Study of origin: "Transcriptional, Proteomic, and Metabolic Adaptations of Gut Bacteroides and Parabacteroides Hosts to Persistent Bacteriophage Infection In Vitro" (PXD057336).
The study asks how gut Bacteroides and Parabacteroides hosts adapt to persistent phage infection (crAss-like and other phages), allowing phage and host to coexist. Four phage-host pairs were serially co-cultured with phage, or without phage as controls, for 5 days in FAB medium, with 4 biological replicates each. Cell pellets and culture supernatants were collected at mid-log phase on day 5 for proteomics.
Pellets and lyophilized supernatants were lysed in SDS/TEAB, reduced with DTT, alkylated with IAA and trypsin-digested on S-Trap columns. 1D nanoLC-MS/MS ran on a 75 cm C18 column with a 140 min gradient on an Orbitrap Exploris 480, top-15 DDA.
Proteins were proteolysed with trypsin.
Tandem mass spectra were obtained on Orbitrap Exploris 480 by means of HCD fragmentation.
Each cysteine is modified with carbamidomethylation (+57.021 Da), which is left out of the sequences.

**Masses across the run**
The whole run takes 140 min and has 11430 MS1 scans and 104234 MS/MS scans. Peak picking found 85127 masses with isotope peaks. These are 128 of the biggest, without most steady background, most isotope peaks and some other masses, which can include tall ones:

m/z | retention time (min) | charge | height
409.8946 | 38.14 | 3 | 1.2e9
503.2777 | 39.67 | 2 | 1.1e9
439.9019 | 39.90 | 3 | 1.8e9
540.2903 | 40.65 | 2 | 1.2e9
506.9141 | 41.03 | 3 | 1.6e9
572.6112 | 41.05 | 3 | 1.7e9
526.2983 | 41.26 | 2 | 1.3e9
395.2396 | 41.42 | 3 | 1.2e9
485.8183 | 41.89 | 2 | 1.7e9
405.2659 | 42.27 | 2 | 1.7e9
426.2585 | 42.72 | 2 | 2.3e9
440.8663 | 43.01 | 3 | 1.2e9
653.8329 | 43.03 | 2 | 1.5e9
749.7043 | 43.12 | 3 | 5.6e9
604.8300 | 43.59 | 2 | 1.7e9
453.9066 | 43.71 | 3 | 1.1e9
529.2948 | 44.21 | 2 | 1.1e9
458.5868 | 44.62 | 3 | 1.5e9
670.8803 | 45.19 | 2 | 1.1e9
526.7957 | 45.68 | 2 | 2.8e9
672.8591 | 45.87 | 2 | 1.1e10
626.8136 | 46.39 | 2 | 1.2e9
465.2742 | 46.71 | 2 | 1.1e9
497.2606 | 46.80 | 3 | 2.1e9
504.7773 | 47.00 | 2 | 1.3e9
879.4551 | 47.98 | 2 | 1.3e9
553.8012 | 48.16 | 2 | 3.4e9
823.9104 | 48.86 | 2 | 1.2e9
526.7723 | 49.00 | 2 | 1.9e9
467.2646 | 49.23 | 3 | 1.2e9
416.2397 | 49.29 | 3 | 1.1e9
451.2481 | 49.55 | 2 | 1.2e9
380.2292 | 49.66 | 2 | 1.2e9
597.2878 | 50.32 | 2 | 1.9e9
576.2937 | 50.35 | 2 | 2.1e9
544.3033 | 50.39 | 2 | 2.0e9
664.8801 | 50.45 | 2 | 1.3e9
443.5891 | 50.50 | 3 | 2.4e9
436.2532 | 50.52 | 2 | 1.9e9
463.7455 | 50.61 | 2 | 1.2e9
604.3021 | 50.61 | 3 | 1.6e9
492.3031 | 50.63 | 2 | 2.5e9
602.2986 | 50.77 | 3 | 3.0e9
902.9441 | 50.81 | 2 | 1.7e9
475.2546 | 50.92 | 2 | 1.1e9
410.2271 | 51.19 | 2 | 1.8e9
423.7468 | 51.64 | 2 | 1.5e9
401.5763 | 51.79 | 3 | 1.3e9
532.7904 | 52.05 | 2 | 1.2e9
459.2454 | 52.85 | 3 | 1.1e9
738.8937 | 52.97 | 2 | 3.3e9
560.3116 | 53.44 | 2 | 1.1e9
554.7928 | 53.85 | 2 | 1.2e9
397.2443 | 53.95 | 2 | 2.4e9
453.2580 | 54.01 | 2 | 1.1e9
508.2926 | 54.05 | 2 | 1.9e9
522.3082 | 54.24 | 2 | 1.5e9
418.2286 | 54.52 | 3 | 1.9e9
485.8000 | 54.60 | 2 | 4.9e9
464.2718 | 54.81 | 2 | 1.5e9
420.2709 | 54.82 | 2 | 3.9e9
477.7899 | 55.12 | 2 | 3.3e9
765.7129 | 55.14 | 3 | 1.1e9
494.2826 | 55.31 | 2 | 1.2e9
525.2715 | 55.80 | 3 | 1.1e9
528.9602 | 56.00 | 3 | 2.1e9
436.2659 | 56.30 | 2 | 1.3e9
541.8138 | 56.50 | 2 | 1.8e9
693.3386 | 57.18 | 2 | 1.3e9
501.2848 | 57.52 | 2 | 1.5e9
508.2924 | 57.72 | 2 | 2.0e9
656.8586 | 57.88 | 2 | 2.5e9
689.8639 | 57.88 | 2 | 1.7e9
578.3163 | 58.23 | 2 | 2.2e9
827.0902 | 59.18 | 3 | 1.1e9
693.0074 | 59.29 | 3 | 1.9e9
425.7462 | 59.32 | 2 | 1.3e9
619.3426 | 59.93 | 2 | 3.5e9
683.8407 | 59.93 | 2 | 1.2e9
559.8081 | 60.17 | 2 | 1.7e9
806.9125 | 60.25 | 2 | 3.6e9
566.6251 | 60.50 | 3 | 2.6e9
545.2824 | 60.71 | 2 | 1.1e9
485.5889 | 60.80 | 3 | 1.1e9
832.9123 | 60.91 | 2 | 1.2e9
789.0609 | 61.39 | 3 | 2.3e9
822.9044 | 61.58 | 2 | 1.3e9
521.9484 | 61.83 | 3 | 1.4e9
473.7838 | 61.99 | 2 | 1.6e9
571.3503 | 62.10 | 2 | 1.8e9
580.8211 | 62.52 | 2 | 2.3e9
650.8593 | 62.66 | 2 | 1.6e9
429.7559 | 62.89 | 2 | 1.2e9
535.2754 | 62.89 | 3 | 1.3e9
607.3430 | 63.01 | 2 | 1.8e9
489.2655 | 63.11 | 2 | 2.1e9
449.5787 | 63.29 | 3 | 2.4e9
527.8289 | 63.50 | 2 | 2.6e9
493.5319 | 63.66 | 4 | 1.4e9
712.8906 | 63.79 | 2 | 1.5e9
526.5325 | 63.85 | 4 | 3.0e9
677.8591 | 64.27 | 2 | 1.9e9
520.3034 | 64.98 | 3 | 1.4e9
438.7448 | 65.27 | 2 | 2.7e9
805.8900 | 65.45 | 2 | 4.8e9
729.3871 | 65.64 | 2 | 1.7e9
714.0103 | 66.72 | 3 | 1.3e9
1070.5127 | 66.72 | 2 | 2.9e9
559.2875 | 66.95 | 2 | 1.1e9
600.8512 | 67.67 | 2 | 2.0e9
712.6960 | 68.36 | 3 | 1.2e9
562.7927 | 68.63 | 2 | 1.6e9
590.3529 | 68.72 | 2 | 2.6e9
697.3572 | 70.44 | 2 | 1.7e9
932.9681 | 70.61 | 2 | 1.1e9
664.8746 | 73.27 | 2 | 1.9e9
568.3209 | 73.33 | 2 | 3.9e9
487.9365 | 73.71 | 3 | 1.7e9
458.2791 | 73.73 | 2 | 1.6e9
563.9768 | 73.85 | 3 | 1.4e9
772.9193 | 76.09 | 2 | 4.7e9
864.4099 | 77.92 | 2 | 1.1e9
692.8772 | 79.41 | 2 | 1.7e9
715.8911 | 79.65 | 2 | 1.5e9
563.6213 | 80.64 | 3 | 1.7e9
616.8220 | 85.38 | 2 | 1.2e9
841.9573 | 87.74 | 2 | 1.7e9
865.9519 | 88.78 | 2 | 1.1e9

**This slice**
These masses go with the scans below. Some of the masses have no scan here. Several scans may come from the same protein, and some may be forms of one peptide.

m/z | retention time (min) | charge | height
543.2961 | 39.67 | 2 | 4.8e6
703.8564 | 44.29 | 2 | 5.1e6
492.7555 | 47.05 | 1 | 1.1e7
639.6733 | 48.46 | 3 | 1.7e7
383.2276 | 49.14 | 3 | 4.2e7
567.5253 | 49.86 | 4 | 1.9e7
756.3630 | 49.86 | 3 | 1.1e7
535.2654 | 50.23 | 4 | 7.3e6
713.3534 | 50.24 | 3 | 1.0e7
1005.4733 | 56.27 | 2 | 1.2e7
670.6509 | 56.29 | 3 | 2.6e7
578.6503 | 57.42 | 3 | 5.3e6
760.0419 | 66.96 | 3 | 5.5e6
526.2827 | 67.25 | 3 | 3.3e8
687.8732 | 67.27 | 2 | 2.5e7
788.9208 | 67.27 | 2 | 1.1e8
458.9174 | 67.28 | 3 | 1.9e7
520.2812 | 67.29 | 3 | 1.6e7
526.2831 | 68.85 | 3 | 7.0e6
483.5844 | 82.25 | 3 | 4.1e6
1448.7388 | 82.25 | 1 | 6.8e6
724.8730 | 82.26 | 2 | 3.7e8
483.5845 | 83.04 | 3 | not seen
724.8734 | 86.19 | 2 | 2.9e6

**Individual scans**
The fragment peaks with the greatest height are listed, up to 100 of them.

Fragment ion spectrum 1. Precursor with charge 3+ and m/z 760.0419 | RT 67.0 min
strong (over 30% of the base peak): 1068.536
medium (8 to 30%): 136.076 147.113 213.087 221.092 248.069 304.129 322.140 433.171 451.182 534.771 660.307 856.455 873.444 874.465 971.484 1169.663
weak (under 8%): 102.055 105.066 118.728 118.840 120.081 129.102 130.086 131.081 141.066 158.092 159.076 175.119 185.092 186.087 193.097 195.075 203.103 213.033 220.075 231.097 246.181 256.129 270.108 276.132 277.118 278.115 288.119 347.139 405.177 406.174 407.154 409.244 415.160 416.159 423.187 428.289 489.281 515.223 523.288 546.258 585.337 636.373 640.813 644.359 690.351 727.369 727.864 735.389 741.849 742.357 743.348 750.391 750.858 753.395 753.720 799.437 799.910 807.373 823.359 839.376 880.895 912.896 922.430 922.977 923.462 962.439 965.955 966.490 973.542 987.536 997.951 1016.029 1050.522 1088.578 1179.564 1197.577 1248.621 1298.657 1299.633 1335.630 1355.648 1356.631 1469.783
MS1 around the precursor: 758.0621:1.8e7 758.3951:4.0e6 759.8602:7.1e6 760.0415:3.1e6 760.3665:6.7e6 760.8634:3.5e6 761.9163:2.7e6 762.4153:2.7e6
Assignments:
- 102.055: E immonium
- 120.081: F immonium
- 158.092: y1-NH3
- 175.119: y1
- 220.075: a2
- 248.069: b2
- 347.139: b3
- 416.159: b4-H2O
- 489.281: y4
- 515.223: b5-H2O
- 585.337: y11++
- 690.351: y6
- 735.389: y14++
- 799.910: y15++
- 856.455: y8-H2O
- 873.444: y16++
- 874.465: y8
- 922.977: y17++
- 966.490: y18++
- 973.542: y9
- 1016.029: y19++
- 1169.663: y11
Peptide matches:
1. SCVSVFEGNEPVVIANSEGKR	almost certain, 99%
Protein: Chaperone protein DnaK (dnaK, A0A6N2W131, Bacteroides intestinalis)

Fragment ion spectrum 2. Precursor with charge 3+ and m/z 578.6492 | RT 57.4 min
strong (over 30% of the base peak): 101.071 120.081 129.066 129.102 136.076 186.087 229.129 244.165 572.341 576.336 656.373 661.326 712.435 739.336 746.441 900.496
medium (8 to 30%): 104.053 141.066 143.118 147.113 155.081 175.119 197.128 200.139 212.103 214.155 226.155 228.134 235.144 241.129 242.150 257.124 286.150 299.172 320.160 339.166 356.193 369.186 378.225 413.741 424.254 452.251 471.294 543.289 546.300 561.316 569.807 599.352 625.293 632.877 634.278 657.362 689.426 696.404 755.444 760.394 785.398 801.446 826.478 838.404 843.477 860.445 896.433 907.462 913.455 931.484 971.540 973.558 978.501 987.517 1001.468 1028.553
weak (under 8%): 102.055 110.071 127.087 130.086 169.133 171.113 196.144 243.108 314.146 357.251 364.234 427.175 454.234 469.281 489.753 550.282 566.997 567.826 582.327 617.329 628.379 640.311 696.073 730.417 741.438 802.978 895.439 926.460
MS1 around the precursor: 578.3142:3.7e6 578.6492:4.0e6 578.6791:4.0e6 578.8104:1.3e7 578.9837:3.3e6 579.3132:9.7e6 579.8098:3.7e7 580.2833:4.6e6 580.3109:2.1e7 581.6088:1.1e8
Assignments:
- 102.055: E immonium
- 120.081: F immonium
- 129.102: y1-H2O
- 130.086: y1-NH3
- 147.113: y1
- 241.129: b2-NH3
- 378.225: b7++
- 413.741: b8++
- 454.234: y8++
- 489.753: y9++
- 543.289: b5
- 546.300: y5
- 628.379: a6
- 656.373: b6
- 661.326: y6
- 755.444: b7
- 760.394: y7
- 785.398: b15-NH3++
- 826.478: b8
- 907.462: y8
- 978.501: y9
Peptide matches:
1. RTTPSIVAFVDGGERK via the M+1 peak	almost certain, 99%
Protein: Chaperone protein DnaK (dnaK, A0A6N2W131, Bacteroides intestinalis)

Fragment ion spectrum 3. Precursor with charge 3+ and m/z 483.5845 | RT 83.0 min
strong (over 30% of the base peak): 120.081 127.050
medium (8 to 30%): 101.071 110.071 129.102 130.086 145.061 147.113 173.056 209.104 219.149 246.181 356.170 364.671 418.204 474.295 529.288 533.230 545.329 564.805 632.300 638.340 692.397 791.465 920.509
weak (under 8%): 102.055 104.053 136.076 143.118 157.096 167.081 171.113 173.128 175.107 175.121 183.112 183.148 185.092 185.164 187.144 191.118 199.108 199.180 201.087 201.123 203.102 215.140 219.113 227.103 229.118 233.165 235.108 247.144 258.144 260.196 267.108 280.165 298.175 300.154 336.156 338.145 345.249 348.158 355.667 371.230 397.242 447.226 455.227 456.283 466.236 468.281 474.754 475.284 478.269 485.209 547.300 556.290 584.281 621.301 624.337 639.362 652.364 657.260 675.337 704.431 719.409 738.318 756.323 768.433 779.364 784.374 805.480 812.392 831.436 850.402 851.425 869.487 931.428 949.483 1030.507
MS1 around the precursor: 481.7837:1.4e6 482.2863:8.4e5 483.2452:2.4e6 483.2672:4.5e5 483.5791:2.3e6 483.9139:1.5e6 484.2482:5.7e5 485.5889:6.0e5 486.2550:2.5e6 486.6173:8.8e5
Assignments:
- 102.055: E immonium
- 120.081: F immonium
- 175.107: a2
- 175.121: y1
- 185.092: b2-H2O
- 203.102: b2
- 280.165: internal-PSI-H2O
- 298.175: internal-PSI
- 300.154: b3
- 371.230: internal-SIVA
- 397.242: internal-PSIV
- 418.204: y4
- 466.236: y9-H2O++
- 468.281: internal-PSIVA
- 533.230: y5
- 632.300: y6
- 652.364: b7-H2O
- 779.364: y7
- 850.402: y8
- 949.483: y9
Peptide matches:
1. TTPSIVAFVDGGER	almost certain, 99%
Protein: Chaperone protein DnaK (dnaK, A0A6N2W131, Bacteroides intestinalis)
Further peaks fit a co-eluting peptide: GDFAHEVFAEVVK (3+, m/z 483.25): y1 147.113, b2 173.056, y2 246.181, y3 345.249, y5 545.329, b6 657.260, y6 692.397, y7 791.465, y8 920.509

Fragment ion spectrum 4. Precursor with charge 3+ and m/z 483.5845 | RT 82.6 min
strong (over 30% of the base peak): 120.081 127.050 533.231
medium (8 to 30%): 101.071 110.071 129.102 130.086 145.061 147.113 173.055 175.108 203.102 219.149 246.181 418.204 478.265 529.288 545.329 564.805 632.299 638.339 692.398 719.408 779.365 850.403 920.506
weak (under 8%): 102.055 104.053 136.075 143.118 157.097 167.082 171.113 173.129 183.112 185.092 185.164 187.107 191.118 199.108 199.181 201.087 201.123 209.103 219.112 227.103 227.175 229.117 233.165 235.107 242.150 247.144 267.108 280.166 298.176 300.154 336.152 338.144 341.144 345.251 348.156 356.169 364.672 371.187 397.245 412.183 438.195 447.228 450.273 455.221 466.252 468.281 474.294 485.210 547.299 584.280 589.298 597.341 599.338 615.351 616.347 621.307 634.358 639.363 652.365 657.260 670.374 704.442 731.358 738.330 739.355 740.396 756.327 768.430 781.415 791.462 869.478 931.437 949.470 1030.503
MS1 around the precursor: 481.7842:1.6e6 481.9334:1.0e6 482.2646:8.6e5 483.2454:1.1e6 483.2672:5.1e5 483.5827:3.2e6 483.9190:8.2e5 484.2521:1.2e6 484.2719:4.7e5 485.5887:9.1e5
The same precursor as scan 3 and at about the same time. Shared peaks include scan 3's b2, b3, y4, y5, y6, y7, y8 and y9.
Assignments:
- 102.055: E immonium
- 120.081: F immonium
- 175.108: a2
- 185.092: b2-H2O
- 203.102: b2
- 280.166: internal-PSI-H2O
- 298.176: internal-PSI
- 300.154: b3
- 397.245: internal-PSIV
- 418.204: y4
- 468.281: internal-PSIVA
- 533.231: y5
- 599.338: b6
- 615.351: internal-PSIVAF
- 632.299: y6
- 652.365: b7-H2O
- 670.374: b7
- 779.365: y7
- 850.403: y8
- 949.470: y9
Peptide matches:
1. TTPSIVAFVDGGER	almost certain, 99%
Protein: Chaperone protein DnaK (dnaK, A0A6N2W131, Bacteroides intestinalis)
Further peaks fit a co-eluting peptide: GDFAHEVFAEVVK (3+, m/z 483.25): y1 147.113, b2 173.055, y2 246.181, y3 345.251, y4 474.294, y5 545.329, b6 657.260, y6 692.398, b7 756.327, y7 791.462, y8 920.506

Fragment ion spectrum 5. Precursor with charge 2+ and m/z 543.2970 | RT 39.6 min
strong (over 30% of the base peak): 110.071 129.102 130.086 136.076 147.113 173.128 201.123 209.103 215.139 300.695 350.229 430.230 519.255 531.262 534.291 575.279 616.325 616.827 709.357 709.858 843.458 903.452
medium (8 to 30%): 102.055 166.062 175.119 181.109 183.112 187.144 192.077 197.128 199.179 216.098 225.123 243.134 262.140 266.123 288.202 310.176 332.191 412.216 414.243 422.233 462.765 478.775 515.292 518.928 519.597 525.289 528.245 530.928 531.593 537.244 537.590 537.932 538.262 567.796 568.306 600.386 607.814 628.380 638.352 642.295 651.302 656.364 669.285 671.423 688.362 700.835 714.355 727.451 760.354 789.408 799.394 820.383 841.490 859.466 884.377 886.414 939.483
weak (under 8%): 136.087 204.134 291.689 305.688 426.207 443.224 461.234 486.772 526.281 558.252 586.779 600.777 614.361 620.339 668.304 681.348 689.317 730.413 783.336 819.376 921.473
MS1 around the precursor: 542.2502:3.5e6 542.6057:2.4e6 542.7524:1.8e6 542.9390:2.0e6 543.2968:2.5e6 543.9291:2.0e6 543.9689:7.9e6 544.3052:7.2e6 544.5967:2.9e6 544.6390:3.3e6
Assignments:
- 102.055: a1
- 129.102: y1-H2O
- 130.086: y1-NH3
- 147.113: y1
- 215.139: a2
- 225.123: b2-H2O
- 243.134: b2
- 262.140: y2
- 412.216: y4-H2O
- 422.233: y8++
- 430.230: y4
- 461.234: b9-H2O++
- 478.775: y9++
- 534.291: prec-H2O++
- 638.352: b6-H2O
- 656.364: b6
- 843.458: y8
- 921.473: b9-H2O
- 939.483: b9
Peptide matches:
1. ELGDKLPADK	almost certain, 99%
Protein: a variant or close relative of Chaperone protein DnaK (dnaK, A0A6N2W131, Bacteroides intestinalis)
Further peaks fit a co-eluting peptide: RKETIVNTINEQGK (3+, m/z 543.97): y2 204.134, y3 332.191, b3 414.243, b4 515.292, y5 575.279, b5 628.380, y6 688.362, b6 727.451, y7 789.408, b7 841.490, y8 903.452

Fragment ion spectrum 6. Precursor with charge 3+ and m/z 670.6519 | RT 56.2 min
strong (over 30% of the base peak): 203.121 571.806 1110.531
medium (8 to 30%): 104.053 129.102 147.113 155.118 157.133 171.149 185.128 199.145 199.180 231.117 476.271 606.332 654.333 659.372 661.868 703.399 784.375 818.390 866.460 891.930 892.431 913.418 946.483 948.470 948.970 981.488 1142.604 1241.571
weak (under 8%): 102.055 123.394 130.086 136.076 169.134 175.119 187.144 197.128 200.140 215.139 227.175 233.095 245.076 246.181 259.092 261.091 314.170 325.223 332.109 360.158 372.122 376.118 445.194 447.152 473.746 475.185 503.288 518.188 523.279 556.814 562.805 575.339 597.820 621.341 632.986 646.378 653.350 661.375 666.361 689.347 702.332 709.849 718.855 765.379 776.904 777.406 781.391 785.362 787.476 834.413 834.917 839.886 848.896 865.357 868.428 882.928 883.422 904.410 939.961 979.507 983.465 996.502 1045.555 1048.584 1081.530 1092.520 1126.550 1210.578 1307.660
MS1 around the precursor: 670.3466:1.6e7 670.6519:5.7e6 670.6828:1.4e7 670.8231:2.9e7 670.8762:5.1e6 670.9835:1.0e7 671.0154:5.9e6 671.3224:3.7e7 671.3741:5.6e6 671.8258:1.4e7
Assignments:
- 102.055: E immonium
- 104.053: M immonium
- 129.102: y1-H2O
- 130.086: y1-NH3
- 147.113: y1
- 157.133: a2
- 185.128: b2
- 314.170: b3
- 654.333: y12++
- 659.372: y6
- 709.849: y13-H2O++
- 718.855: y13++
- 784.375: y14++
- 839.886: y15-H2O++
- 848.896: y15++
- 904.410: y16-H2O++
- 913.418: y16++
- 1048.584: y9
- 1307.660: y12
Peptide matches:
1. ALEEMEGSDNFKPNTSIK	almost certain, 99%
Protein: Chaperone protein DnaJ (dnaJ, A0A412XUR8, Bacteroides intestinalis)
Further peaks fit a co-eluting peptide: VMEDYGAVTEVK (2+, m/z 670.82): b2 231.117, y2 246.181, b3 360.158, b4 475.185, y4 476.271, y5 575.339, y6 646.378, y7 703.399, y8 866.460, y9 981.488, y10 1110.531, y11 1241.571

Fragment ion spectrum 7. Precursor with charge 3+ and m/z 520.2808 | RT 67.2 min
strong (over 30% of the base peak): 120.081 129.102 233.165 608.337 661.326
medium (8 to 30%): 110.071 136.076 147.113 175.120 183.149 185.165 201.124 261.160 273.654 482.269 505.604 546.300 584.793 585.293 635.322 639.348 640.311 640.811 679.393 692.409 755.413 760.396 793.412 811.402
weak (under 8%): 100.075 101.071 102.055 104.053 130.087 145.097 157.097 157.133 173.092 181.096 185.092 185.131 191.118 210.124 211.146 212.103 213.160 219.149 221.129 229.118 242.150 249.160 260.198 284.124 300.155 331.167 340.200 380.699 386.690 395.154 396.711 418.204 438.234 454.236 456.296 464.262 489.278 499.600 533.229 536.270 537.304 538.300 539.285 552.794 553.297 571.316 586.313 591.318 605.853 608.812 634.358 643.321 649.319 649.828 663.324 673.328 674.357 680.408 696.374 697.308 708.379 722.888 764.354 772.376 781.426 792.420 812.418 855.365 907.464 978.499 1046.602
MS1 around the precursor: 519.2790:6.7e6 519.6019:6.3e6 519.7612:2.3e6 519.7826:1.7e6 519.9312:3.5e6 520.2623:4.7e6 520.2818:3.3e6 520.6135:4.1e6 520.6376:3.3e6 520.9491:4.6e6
Assignments:
- 102.055: E immonium
- 120.081: F immonium
- 129.102: y1-H2O
- 130.087: y1-NH3
- 147.113: y1
- 157.097: a2
- 185.092: b2
- 273.654: y5++
- 331.167: y6++
- 380.699: y7++
- 454.236: y8++
- 489.278: y4
- 539.285: y10++
- 546.300: y5
- 634.358: b7-H2O
- 639.348: y12++
- 643.321: y6-H2O
- 661.326: y6
- 760.396: y7
- 781.426: b8-H2O
- 907.464: y8
- 978.499: y9
Peptide matches:
1. TT[-18.0106]PSIVAFVDGGERK	about even, 60%
2. T[-18.0106]TPSIVAFVDGGERK	less likely, 25%
Protein: Chaperone protein DnaK (dnaK, A0A6N2W131, Bacteroides intestinalis)

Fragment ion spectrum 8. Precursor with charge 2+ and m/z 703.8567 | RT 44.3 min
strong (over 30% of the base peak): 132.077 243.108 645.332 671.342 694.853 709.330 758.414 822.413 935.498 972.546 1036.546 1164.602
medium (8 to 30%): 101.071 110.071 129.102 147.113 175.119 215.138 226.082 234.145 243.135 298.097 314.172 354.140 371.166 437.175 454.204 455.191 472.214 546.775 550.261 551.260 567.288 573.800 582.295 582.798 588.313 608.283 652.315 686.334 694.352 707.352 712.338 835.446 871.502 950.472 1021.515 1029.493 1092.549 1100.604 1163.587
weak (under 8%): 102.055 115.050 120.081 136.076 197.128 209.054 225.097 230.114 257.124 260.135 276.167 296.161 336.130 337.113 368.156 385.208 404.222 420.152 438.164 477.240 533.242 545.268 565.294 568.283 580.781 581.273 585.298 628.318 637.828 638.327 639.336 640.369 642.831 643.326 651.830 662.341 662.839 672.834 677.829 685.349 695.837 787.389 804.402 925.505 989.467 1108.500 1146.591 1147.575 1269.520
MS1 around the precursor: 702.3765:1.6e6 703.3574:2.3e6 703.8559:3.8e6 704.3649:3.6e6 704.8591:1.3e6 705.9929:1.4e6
Assignments:
- 101.071: Q immonium
- 175.119: y1
- 197.128: internal-TI-H2O
- 215.138: internal-TI
- 225.097: b2-H2O
- 226.082: b2-NH3
- 230.114: internal-QT
- 243.108: b2
- 257.124: internal-QQ
- 276.167: y2
- 354.140: b3-NH3
- 371.166: b3
- 404.222: y3
- 454.204: b4-H2O
- 455.191: b4-NH3
- 472.214: b4
- 551.260: y4
- 567.288: b5-H2O
- 573.800: y10-H2O++
- 585.298: b5
- 588.313: y5-CH4SO
- 637.828: y11-H2O++
- 638.327: y11-NH3++
- 645.332: y6-CH4SO
- 694.853: prec-H2O++
- 709.330: y6
- 758.414: y7-CH4SO
- 804.402: y7-H2O
- 822.413: y7
- 871.502: y8-CH4SO
- 935.498: y8
- 972.546: y9-CH4SO
- 1036.546: y9
- 1100.604: y10-CH4SO
- 1146.591: y10-H2O
- 1147.575: y10-NH3
- 1164.602: y10
Peptide matches:
1. NQQTILGTM[+15.9949]QTR	almost certain, 99%
Protein: Chaperone protein DnaJ (dnaJ, A0A412XUR8, Bacteroides intestinalis)

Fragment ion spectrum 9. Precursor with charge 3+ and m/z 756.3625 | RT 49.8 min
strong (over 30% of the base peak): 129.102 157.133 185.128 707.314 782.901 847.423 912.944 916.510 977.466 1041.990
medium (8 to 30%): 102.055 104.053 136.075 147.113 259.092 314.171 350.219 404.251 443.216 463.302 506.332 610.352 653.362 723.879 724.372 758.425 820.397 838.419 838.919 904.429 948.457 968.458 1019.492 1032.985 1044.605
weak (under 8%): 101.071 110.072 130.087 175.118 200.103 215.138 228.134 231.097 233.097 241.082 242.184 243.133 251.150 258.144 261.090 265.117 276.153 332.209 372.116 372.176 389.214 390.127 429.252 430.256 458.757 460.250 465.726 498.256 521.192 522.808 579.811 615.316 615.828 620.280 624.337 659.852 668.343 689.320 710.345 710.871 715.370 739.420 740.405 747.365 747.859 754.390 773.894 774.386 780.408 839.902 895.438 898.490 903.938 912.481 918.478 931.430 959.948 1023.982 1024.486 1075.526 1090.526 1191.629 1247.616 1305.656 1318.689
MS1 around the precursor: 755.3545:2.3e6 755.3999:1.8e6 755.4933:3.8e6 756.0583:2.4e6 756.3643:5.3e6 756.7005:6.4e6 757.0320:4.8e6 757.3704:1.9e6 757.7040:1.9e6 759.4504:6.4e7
Against scan 6, the neutral mass is about 257.13 Da heavier. Shared peaks include that scan's b2, b3 and y1. Shifted by that mass, divided by the ion's charge: that scan's y6 to 916.510 (y8 here), y12++ to 782.901 (y14++ here), y13++ to 847.423 (y15++ here), y14++ to 912.944 (y16++ here), y15++ to 977.466 (y17++ here).
Assignments:
- 102.055: E immonium
- 104.053: M immonium
- 129.102: y1-H2O
- 130.087: y1-NH3
- 147.113: y1
- 157.133: a2
- 185.128: b2
- 215.138: internal-LE-CO
- 231.097: internal-EE-CO
- 233.097: internal-EM-CO
- 241.082: internal-EE-H2O
- 243.133: internal-LE
- 258.144: y2-H2O
- 259.092: internal-EE
- 261.090: internal-EM
- 276.153: y2
- 314.171: b3
- 372.176: internal-LEE
- 404.251: y3
- 443.216: b4
- 458.757: y8++
- 522.808: y9++
- 653.362: y11++
- 710.871: y12++
- 754.390: y13++
- 773.894: y14-H2O++
- 774.386: y14-NH3++
- 782.901: y14++
- 838.419: y15-H2O++
- 838.919: y15-H2O++ iso1
- 847.423: y15++
- 903.938: y16-H2O++
- 904.429: y16-NH3++
- 912.944: y16++
- 916.510: y8
- 968.458: y17-H2O++
- 977.466: y17++
- 1032.985: y18-H2O++
- 1041.990: y18++
- 1044.605: y9
Peptide matches:
1. ALEEMEGSDNFKPNTSIKEK	highly likely, 90%
Protein: Chaperone protein DnaJ (dnaJ, A0A412XUR8, Bacteroides intestinalis)
Further peaks fit a co-eluting peptide: LKKENGLEYTAAQISCANGAK (3+, m/z 756.06): b2 242.184, y4 389.214, y5 460.250, y6 620.280, y7 707.314, y8 820.397, y9 948.457, y10 1019.492, y11 1090.526

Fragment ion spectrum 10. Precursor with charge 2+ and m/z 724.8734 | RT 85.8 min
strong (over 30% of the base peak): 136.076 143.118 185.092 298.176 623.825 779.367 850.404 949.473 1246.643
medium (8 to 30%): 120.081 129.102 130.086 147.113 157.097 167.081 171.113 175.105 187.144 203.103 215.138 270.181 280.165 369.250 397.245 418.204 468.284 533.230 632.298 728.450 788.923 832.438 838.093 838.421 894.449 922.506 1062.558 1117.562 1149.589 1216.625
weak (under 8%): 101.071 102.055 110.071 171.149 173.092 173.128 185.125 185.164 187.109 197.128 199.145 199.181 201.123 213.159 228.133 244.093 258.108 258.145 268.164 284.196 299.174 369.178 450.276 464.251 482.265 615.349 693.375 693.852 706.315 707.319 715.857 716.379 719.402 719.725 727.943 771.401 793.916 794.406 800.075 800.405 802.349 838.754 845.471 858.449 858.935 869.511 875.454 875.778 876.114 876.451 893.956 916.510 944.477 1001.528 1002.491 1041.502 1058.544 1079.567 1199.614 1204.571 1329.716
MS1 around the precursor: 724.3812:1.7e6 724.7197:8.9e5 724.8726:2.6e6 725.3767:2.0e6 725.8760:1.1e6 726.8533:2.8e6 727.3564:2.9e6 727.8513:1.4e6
The same neutral mass as scan 3, in a different charge state, but 3 min later. Recurring here: that scan's b2, y4, y5, y6, y7, y8 and y9.
Assignments:
- 102.055: E immonium
- 120.081: F immonium
- 173.128: internal-SI-CO
- 185.092: b2-H2O
- 185.164: internal-IV-CO
- 201.123: internal-SI
- 203.103: b2
- 213.159: internal-IV
- 244.093: internal-GGE
- 280.165: internal-PSI-H2O
- 298.176: internal-PSI
- 369.178: b4-H2O
- 397.245: internal-PSIV
- 418.204: y4
- 468.284: internal-PSIVA
- 482.265: b5-H2O
- 533.230: y5
- 615.349: internal-PSIVAF
- 623.825: y12++
- 632.298: y6
- 779.367: y7
- 850.404: y8
- 916.510: b9
- 949.473: y9
- 1062.558: y10
- 1149.589: y11
- 1246.643: y12
Peptide matches:
1. TTPSIVAFVDGGER	almost certain, 99%
Protein: Chaperone protein DnaK (dnaK, A0A6N2W131, Bacteroides intestinalis)
Further peaks fit a co-eluting peptide: GILTAEGAEIVNEENWGLKK (3+, m/z 724.38): y1 147.113, b2 171.113, b3 284.196, y9 1117.562, y10 1216.625, y11 1329.716

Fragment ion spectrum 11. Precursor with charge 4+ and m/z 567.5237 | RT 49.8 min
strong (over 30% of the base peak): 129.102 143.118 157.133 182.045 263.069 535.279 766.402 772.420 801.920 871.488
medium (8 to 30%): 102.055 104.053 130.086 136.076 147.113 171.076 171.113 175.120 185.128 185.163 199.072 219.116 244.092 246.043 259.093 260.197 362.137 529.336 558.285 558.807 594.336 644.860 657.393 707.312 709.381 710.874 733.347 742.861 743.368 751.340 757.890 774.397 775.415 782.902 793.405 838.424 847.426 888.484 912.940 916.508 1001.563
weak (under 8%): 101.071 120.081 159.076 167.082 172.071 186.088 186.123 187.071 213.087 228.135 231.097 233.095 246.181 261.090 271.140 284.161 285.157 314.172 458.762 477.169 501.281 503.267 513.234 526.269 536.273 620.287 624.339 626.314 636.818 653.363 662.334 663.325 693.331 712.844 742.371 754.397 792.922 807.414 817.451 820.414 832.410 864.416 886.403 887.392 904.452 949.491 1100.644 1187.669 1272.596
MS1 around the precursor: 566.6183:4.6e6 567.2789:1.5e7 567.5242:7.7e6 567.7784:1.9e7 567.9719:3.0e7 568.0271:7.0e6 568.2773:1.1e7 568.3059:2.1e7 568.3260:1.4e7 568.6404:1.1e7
Same neutral mass as scan 9, in a different charge state and at about the same time. Shared peaks include that scan's y8, y8++, y11++, y12++, y13++, y14++, y15++ and y16++.
Assignments:
- 102.055: E immonium
- 104.053: M immonium
- 120.081: F immonium
- 129.102: y1-H2O
- 130.086: y1-NH3
- 147.113: y1
- 157.133: a2
- 185.128: b2
- 314.172: b3
- 458.762: y8++
- 503.267: y13+++
- 644.860: y11-NH3++
- 653.363: y11++
- 710.874: y12++
- 754.397: y13++
- 774.397: y14-NH3++
- 782.902: y14++
- 838.424: y15-H2O++
- 847.426: y15++
- 912.940: y16++
- 916.508: y8
Peptide matches:
1. ALEEMEGSDNFKPNTSIKEK	highly likely, 90%
Protein: Chaperone protein DnaJ (dnaJ, A0A412XUR8, Bacteroides intestinalis)
Further peaks fit a co-eluting peptide: DM[+15.9949]VDGAPSVVK (2+, m/z 567.28): y2 246.181, b2 263.069, b3 362.137, b4 477.169, y5 529.336, y7 657.393, y8 772.420, y9 871.488

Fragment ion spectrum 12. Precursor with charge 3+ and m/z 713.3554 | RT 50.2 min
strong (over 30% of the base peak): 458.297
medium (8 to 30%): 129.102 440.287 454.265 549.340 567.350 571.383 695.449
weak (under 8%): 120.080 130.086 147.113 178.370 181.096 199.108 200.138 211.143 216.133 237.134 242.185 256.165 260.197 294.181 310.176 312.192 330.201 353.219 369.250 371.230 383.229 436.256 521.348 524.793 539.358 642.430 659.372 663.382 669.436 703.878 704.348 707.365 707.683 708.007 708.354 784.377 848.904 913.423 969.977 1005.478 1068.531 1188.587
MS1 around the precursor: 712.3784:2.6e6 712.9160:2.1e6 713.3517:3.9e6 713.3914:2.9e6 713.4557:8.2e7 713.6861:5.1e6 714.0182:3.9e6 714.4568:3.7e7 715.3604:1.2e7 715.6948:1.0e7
Compared with scan 6, this peptide measures about 128.11 Da heavier. Recurring here: scan 6's y1, y6, y14++, y15++ and y16++.
Assignments:
- 120.080: F immonium
- 129.102: y1-H2O
- 130.086: y1-NH3
- 147.113: y1
- 200.138: b2
- 242.185: y2-H2O
- 260.197: y2
- 330.201: y3-NH3
- 524.793: y9++
- 659.372: y6
- 707.683: prec-NH3+++
- 784.377: y14++
- 848.904: y15++
- 913.423: y16++
- 1005.478: y18++
Peptide matches:
1. KALEEMEGSDNFKPNTSIK	highly likely, 90%
Protein: Chaperone protein DnaJ (dnaJ, A0A412XUR8, Bacteroides intestinalis)

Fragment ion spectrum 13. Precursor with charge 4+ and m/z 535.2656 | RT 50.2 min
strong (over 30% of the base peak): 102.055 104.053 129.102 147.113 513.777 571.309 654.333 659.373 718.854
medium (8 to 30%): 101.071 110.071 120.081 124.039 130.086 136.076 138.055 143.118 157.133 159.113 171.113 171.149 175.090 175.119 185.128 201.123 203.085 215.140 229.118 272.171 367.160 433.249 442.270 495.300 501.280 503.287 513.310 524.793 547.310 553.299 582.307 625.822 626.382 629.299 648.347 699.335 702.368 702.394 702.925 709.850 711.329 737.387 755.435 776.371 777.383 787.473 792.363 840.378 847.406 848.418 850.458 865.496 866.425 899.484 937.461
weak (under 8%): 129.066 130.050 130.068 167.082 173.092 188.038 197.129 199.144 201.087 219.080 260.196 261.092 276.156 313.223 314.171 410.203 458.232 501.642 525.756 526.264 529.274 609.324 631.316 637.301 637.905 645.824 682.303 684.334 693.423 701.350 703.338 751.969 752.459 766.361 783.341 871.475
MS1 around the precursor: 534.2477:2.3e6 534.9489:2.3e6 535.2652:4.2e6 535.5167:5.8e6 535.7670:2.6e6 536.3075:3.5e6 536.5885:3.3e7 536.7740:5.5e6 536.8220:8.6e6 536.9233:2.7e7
Same neutral mass as scan 12, at another charge and at about the same time. Shared peaks include scan 12's y1, y2, y6 and y9++.
Assignments:
- 102.055: E immonium
- 104.053: M immonium
- 120.081: F immonium
- 129.102: y1-H2O
- 130.086: y1-NH3
- 147.113: y1
- 260.196: y2
- 313.223: b3
- 314.171: internal-ALE
- 442.270: b4
- 524.793: y9++
- 553.299: b5-H2O
- 571.309: b5
- 582.307: y10++
- 625.822: y11++
- 645.824: y12-NH3++
- 654.333: y12++
- 659.373: y6
- 684.334: b6-H2O
- 709.850: y13-H2O++
- 718.854: y13++
- 787.473: y7
- 840.378: y15-NH3++
Peptide matches:
1. KALEEMEGSDNFKPNTSIK	almost certain, 99%
Protein: Chaperone protein DnaJ (dnaJ, A0A412XUR8, Bacteroides intestinalis)
Further peaks fit a co-eluting peptide: KVGLDIEAGNFSHSK (3+, m/z 534.61): y4 458.232, b7 755.435, y7 776.371, y8 847.406

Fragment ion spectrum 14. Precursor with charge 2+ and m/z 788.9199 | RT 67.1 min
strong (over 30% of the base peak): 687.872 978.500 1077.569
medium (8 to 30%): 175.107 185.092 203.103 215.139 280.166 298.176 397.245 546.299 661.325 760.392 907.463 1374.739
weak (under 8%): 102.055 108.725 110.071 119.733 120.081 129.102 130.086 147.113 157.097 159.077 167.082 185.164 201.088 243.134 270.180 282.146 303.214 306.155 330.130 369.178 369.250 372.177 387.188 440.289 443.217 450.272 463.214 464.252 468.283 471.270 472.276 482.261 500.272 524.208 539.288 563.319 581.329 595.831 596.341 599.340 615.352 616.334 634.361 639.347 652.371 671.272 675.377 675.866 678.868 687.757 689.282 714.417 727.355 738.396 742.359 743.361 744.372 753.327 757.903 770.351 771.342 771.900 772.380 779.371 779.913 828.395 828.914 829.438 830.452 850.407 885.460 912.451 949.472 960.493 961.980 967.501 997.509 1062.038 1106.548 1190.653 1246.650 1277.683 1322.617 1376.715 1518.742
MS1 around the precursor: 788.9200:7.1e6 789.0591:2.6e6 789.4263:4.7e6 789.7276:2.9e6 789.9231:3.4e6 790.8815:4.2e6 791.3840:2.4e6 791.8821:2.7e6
Compared with scan 10, the neutral mass is about 128.09 Da heavier. The peaks in common include scan 10's b2. Moved by the same mass: that scan's y4 to 546.299 (y5 here), y5 to 661.325 (y6 here), y6 to 760.392 (y7 here), y7 to 907.463 (y8 here), y8 to 978.500 (y9 here).
Assignments:
- 102.055: E immonium
- 120.081: F immonium
- 129.102: y1-H2O
- 130.086: y1-NH3
- 147.113: y1
- 175.107: a2
- 185.092: b2-H2O
- 203.103: b2
- 280.166: internal-PSI-H2O
- 282.146: b3-H2O
- 298.176: internal-PSI
- 303.214: y2
- 369.178: b4-H2O
- 387.188: b4
- 397.245: internal-PSIV
- 468.283: internal-PSIVA
- 471.270: y4-H2O
- 472.276: a5
- 482.261: b5-H2O
- 500.272: b5
- 539.288: y10++
- 546.299: y5
- 581.329: b6-H2O
- 595.831: y11++
- 599.340: b6
- 615.352: internal-PSIVAF
- 639.347: y12++
- 652.371: b7-H2O
- 661.325: y6
- 678.868: y13-H2O++
- 687.872: y13++
- 738.396: y14++
- 743.361: y7-NH3
- 760.392: y7
- 779.913: prec-H2O++
- 907.463: y8
- 960.493: y9-H2O
- 978.500: y9
- 1077.569: y10
- 1190.653: y11
- 1277.683: y12
- 1374.739: y13
Peptide matches:
1. TTPSIVAFVDGGERK	almost certain, 99%
Protein: Chaperone protein DnaK (dnaK, A0A6N2W131, Bacteroides intestinalis)
Further peaks fit a co-eluting peptide: LEEAVPAHPVTDFTNQPTEAAK (3+, m/z 789.06): b2 243.134, b3 372.177, y6 616.334, y10 1106.548, y12 1322.617, y14 1518.742

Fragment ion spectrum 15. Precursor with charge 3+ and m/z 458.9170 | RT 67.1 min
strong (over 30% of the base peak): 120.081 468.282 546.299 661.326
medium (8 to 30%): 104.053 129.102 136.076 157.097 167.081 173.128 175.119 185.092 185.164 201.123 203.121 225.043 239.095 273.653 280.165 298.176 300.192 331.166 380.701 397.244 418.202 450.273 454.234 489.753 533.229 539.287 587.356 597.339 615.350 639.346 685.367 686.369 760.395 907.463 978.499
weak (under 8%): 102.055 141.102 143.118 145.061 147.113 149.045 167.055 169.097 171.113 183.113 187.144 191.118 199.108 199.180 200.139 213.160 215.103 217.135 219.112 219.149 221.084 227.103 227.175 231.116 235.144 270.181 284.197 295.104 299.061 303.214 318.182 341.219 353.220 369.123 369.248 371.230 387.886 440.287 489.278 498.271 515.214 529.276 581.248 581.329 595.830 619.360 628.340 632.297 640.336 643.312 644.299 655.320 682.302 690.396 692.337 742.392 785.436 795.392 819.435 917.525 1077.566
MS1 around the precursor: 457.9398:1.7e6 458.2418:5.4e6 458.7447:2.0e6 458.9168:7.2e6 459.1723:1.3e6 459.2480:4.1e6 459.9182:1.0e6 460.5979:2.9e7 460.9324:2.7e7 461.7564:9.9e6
Relative to scan 14, the neutral mass is about 202.10 Da lighter. The two peak together, so the shorter may have broken off the longer in the ion source. Shared peaks include scan 14's y6, y7, y8, y9, y10, y10++, y11++ and y12++. Shifted by that mass: that scan's b4 to 185.092 (b2 here), b5 to 298.176 (b3 here), b6 to 397.244 (b4 here).
Assignments:
- 102.055: E immonium
- 120.081: F immonium
- 129.102: y1-H2O
- 143.118: internal-VA-CO
- 147.113: y1
- 157.097: a2
- 167.081: b2-H2O
- 171.113: internal-VA
- 173.128: internal-SI-CO
- 183.113: internal-SI-H2O
- 185.092: b2
- 185.164: internal-IV-CO
- 191.118: internal-AF-CO
- 201.123: internal-SI
- 213.160: internal-IV
- 215.103: internal-VD
- 219.112: internal-AF
- 270.181: a3
- 273.653: y5++
- 280.165: b3-H2O
- 284.197: internal-IVA
- 298.176: b3
- 300.192: internal-SIV
- 303.214: y2
- 318.182: internal-VAF
- 331.166: y6++
- 369.248: a4
- 371.230: internal-SIVA
- 380.701: y7++
- 397.244: b4
- 440.287: a5
- 450.273: b5-H2O
- 454.234: y8++
- 468.282: b5
- 489.278: y4
- 489.753: y9++
- 529.276: y5-NH3
- 539.287: y10++
- 546.299: y5
- 587.356: a6
- 595.830: y11++
- 597.339: b6-H2O
- 615.350: b6
- 639.346: y12++
- 643.312: y6-H2O
- 644.299: y6-NH3
- 661.326: y6
- 760.395: y7
- 907.463: y8
- 978.499: y9
- 1077.566: y10
Peptide matches:
1. PSIVAFVDGGERK	almost certain, 99%
Protein: Chaperone protein DnaK (dnaK, A0A6N2W131, Bacteroides intestinalis)

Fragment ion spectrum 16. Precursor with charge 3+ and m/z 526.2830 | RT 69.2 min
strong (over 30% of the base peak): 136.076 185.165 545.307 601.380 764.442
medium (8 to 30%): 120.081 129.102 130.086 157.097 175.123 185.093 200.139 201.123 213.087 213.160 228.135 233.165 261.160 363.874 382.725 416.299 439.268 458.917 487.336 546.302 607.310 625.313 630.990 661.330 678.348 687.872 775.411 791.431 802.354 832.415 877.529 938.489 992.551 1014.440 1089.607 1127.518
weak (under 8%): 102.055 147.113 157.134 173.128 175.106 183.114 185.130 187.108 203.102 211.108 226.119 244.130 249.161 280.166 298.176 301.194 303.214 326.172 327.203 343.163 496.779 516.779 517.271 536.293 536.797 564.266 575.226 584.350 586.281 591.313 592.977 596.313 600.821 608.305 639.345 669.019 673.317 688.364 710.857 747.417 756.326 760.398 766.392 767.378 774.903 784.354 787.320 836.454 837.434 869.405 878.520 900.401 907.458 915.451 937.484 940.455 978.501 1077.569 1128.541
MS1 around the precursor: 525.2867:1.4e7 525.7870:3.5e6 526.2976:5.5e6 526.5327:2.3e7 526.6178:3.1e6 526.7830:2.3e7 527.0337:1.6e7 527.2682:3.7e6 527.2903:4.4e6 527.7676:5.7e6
Same neutral mass as scan 14, at another charge, but 2 min later. The peaks in common include that scan's y5, y6, y7, y8, y9, y10, y12++ and y13++.
Assignments:
- 102.055: E immonium
- 120.081: F immonium
- 129.102: y1-H2O
- 130.086: y1-NH3
- 147.113: y1
- 175.106: a2
- 185.093: b2-H2O
- 203.102: b2
- 303.214: y2
- 458.917: y13+++
- 546.302: y5
- 639.345: y12++
- 661.330: y6
- 687.872: y13++
- 760.398: y7
- 907.458: y8
- 978.501: y9
- 1077.569: y10
Peptide matches:
1. TTPSIVAFVDGGERK	highly likely, 90%
Protein: Chaperone protein DnaK (dnaK, A0A6N2W131, Bacteroides intestinalis)
Further peaks fit a co-eluting peptide: VINLDKDSEPDIYNAIKR (4+, m/z 526.53): b2 213.160, b3 327.203, y3 416.299, y4 487.336, y5 601.380, y6 764.442, y7 877.529, y8 992.551, y9 1089.607

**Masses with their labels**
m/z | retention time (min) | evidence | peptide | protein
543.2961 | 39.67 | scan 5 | ELGDKLPADK | a variant or close relative of dnaK
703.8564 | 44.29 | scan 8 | NQQTILGTM[+15.9949]QTR | dnaJ
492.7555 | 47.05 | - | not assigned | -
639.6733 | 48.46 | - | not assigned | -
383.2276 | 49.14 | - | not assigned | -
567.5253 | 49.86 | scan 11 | ALEEMEGSDNFKPNTSIKEK | dnaJ
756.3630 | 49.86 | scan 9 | ALEEMEGSDNFKPNTSIKEK | dnaJ
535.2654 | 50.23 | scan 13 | KALEEMEGSDNFKPNTSIK | dnaJ
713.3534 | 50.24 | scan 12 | KALEEMEGSDNFKPNTSIK | dnaJ
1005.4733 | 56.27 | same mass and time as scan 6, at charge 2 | ALEEMEGSDNFKPNTSIK | dnaJ
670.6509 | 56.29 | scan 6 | ALEEMEGSDNFKPNTSIK | dnaJ
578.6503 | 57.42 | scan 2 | RTTPSIVAFVDGGERK via the M+1 peak | dnaK
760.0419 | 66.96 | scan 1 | SCVSVFEGNEPVVIANSEGKR | dnaK
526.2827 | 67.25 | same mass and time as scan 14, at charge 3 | TTPSIVAFVDGGERK | dnaK
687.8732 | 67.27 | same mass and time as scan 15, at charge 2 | PSIVAFVDGGERK | dnaK
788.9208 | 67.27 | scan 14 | TTPSIVAFVDGGERK | dnaK
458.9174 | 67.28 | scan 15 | PSIVAFVDGGERK | dnaK
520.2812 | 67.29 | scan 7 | TT[-18.0106]PSIVAFVDGGERK (site uncertain) | dnaK
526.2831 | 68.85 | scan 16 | TTPSIVAFVDGGERK | dnaK
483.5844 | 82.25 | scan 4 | TTPSIVAFVDGGER | dnaK
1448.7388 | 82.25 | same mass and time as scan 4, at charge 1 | TTPSIVAFVDGGER | dnaK
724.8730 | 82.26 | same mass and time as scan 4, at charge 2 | TTPSIVAFVDGGER | dnaK
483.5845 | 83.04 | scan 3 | TTPSIVAFVDGGER | dnaK
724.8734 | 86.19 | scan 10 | TTPSIVAFVDGGER | dnaK

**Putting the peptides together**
- Scans 1, 2, 3, 4, 5, 7, 10, 14, 15 and 16: 6 peptides of Chaperone protein DnaK (dnaK, A0A6N2W131, Bacteroides intestinalis) or of its close relatives.
- Scans 6, 8, 9, 11, 12 and 13: 4 peptides of Chaperone protein DnaJ (dnaJ, A0A412XUR8, Bacteroides intestinalis). These scans cover residues 193-204 and 363-383 of its 393 residues.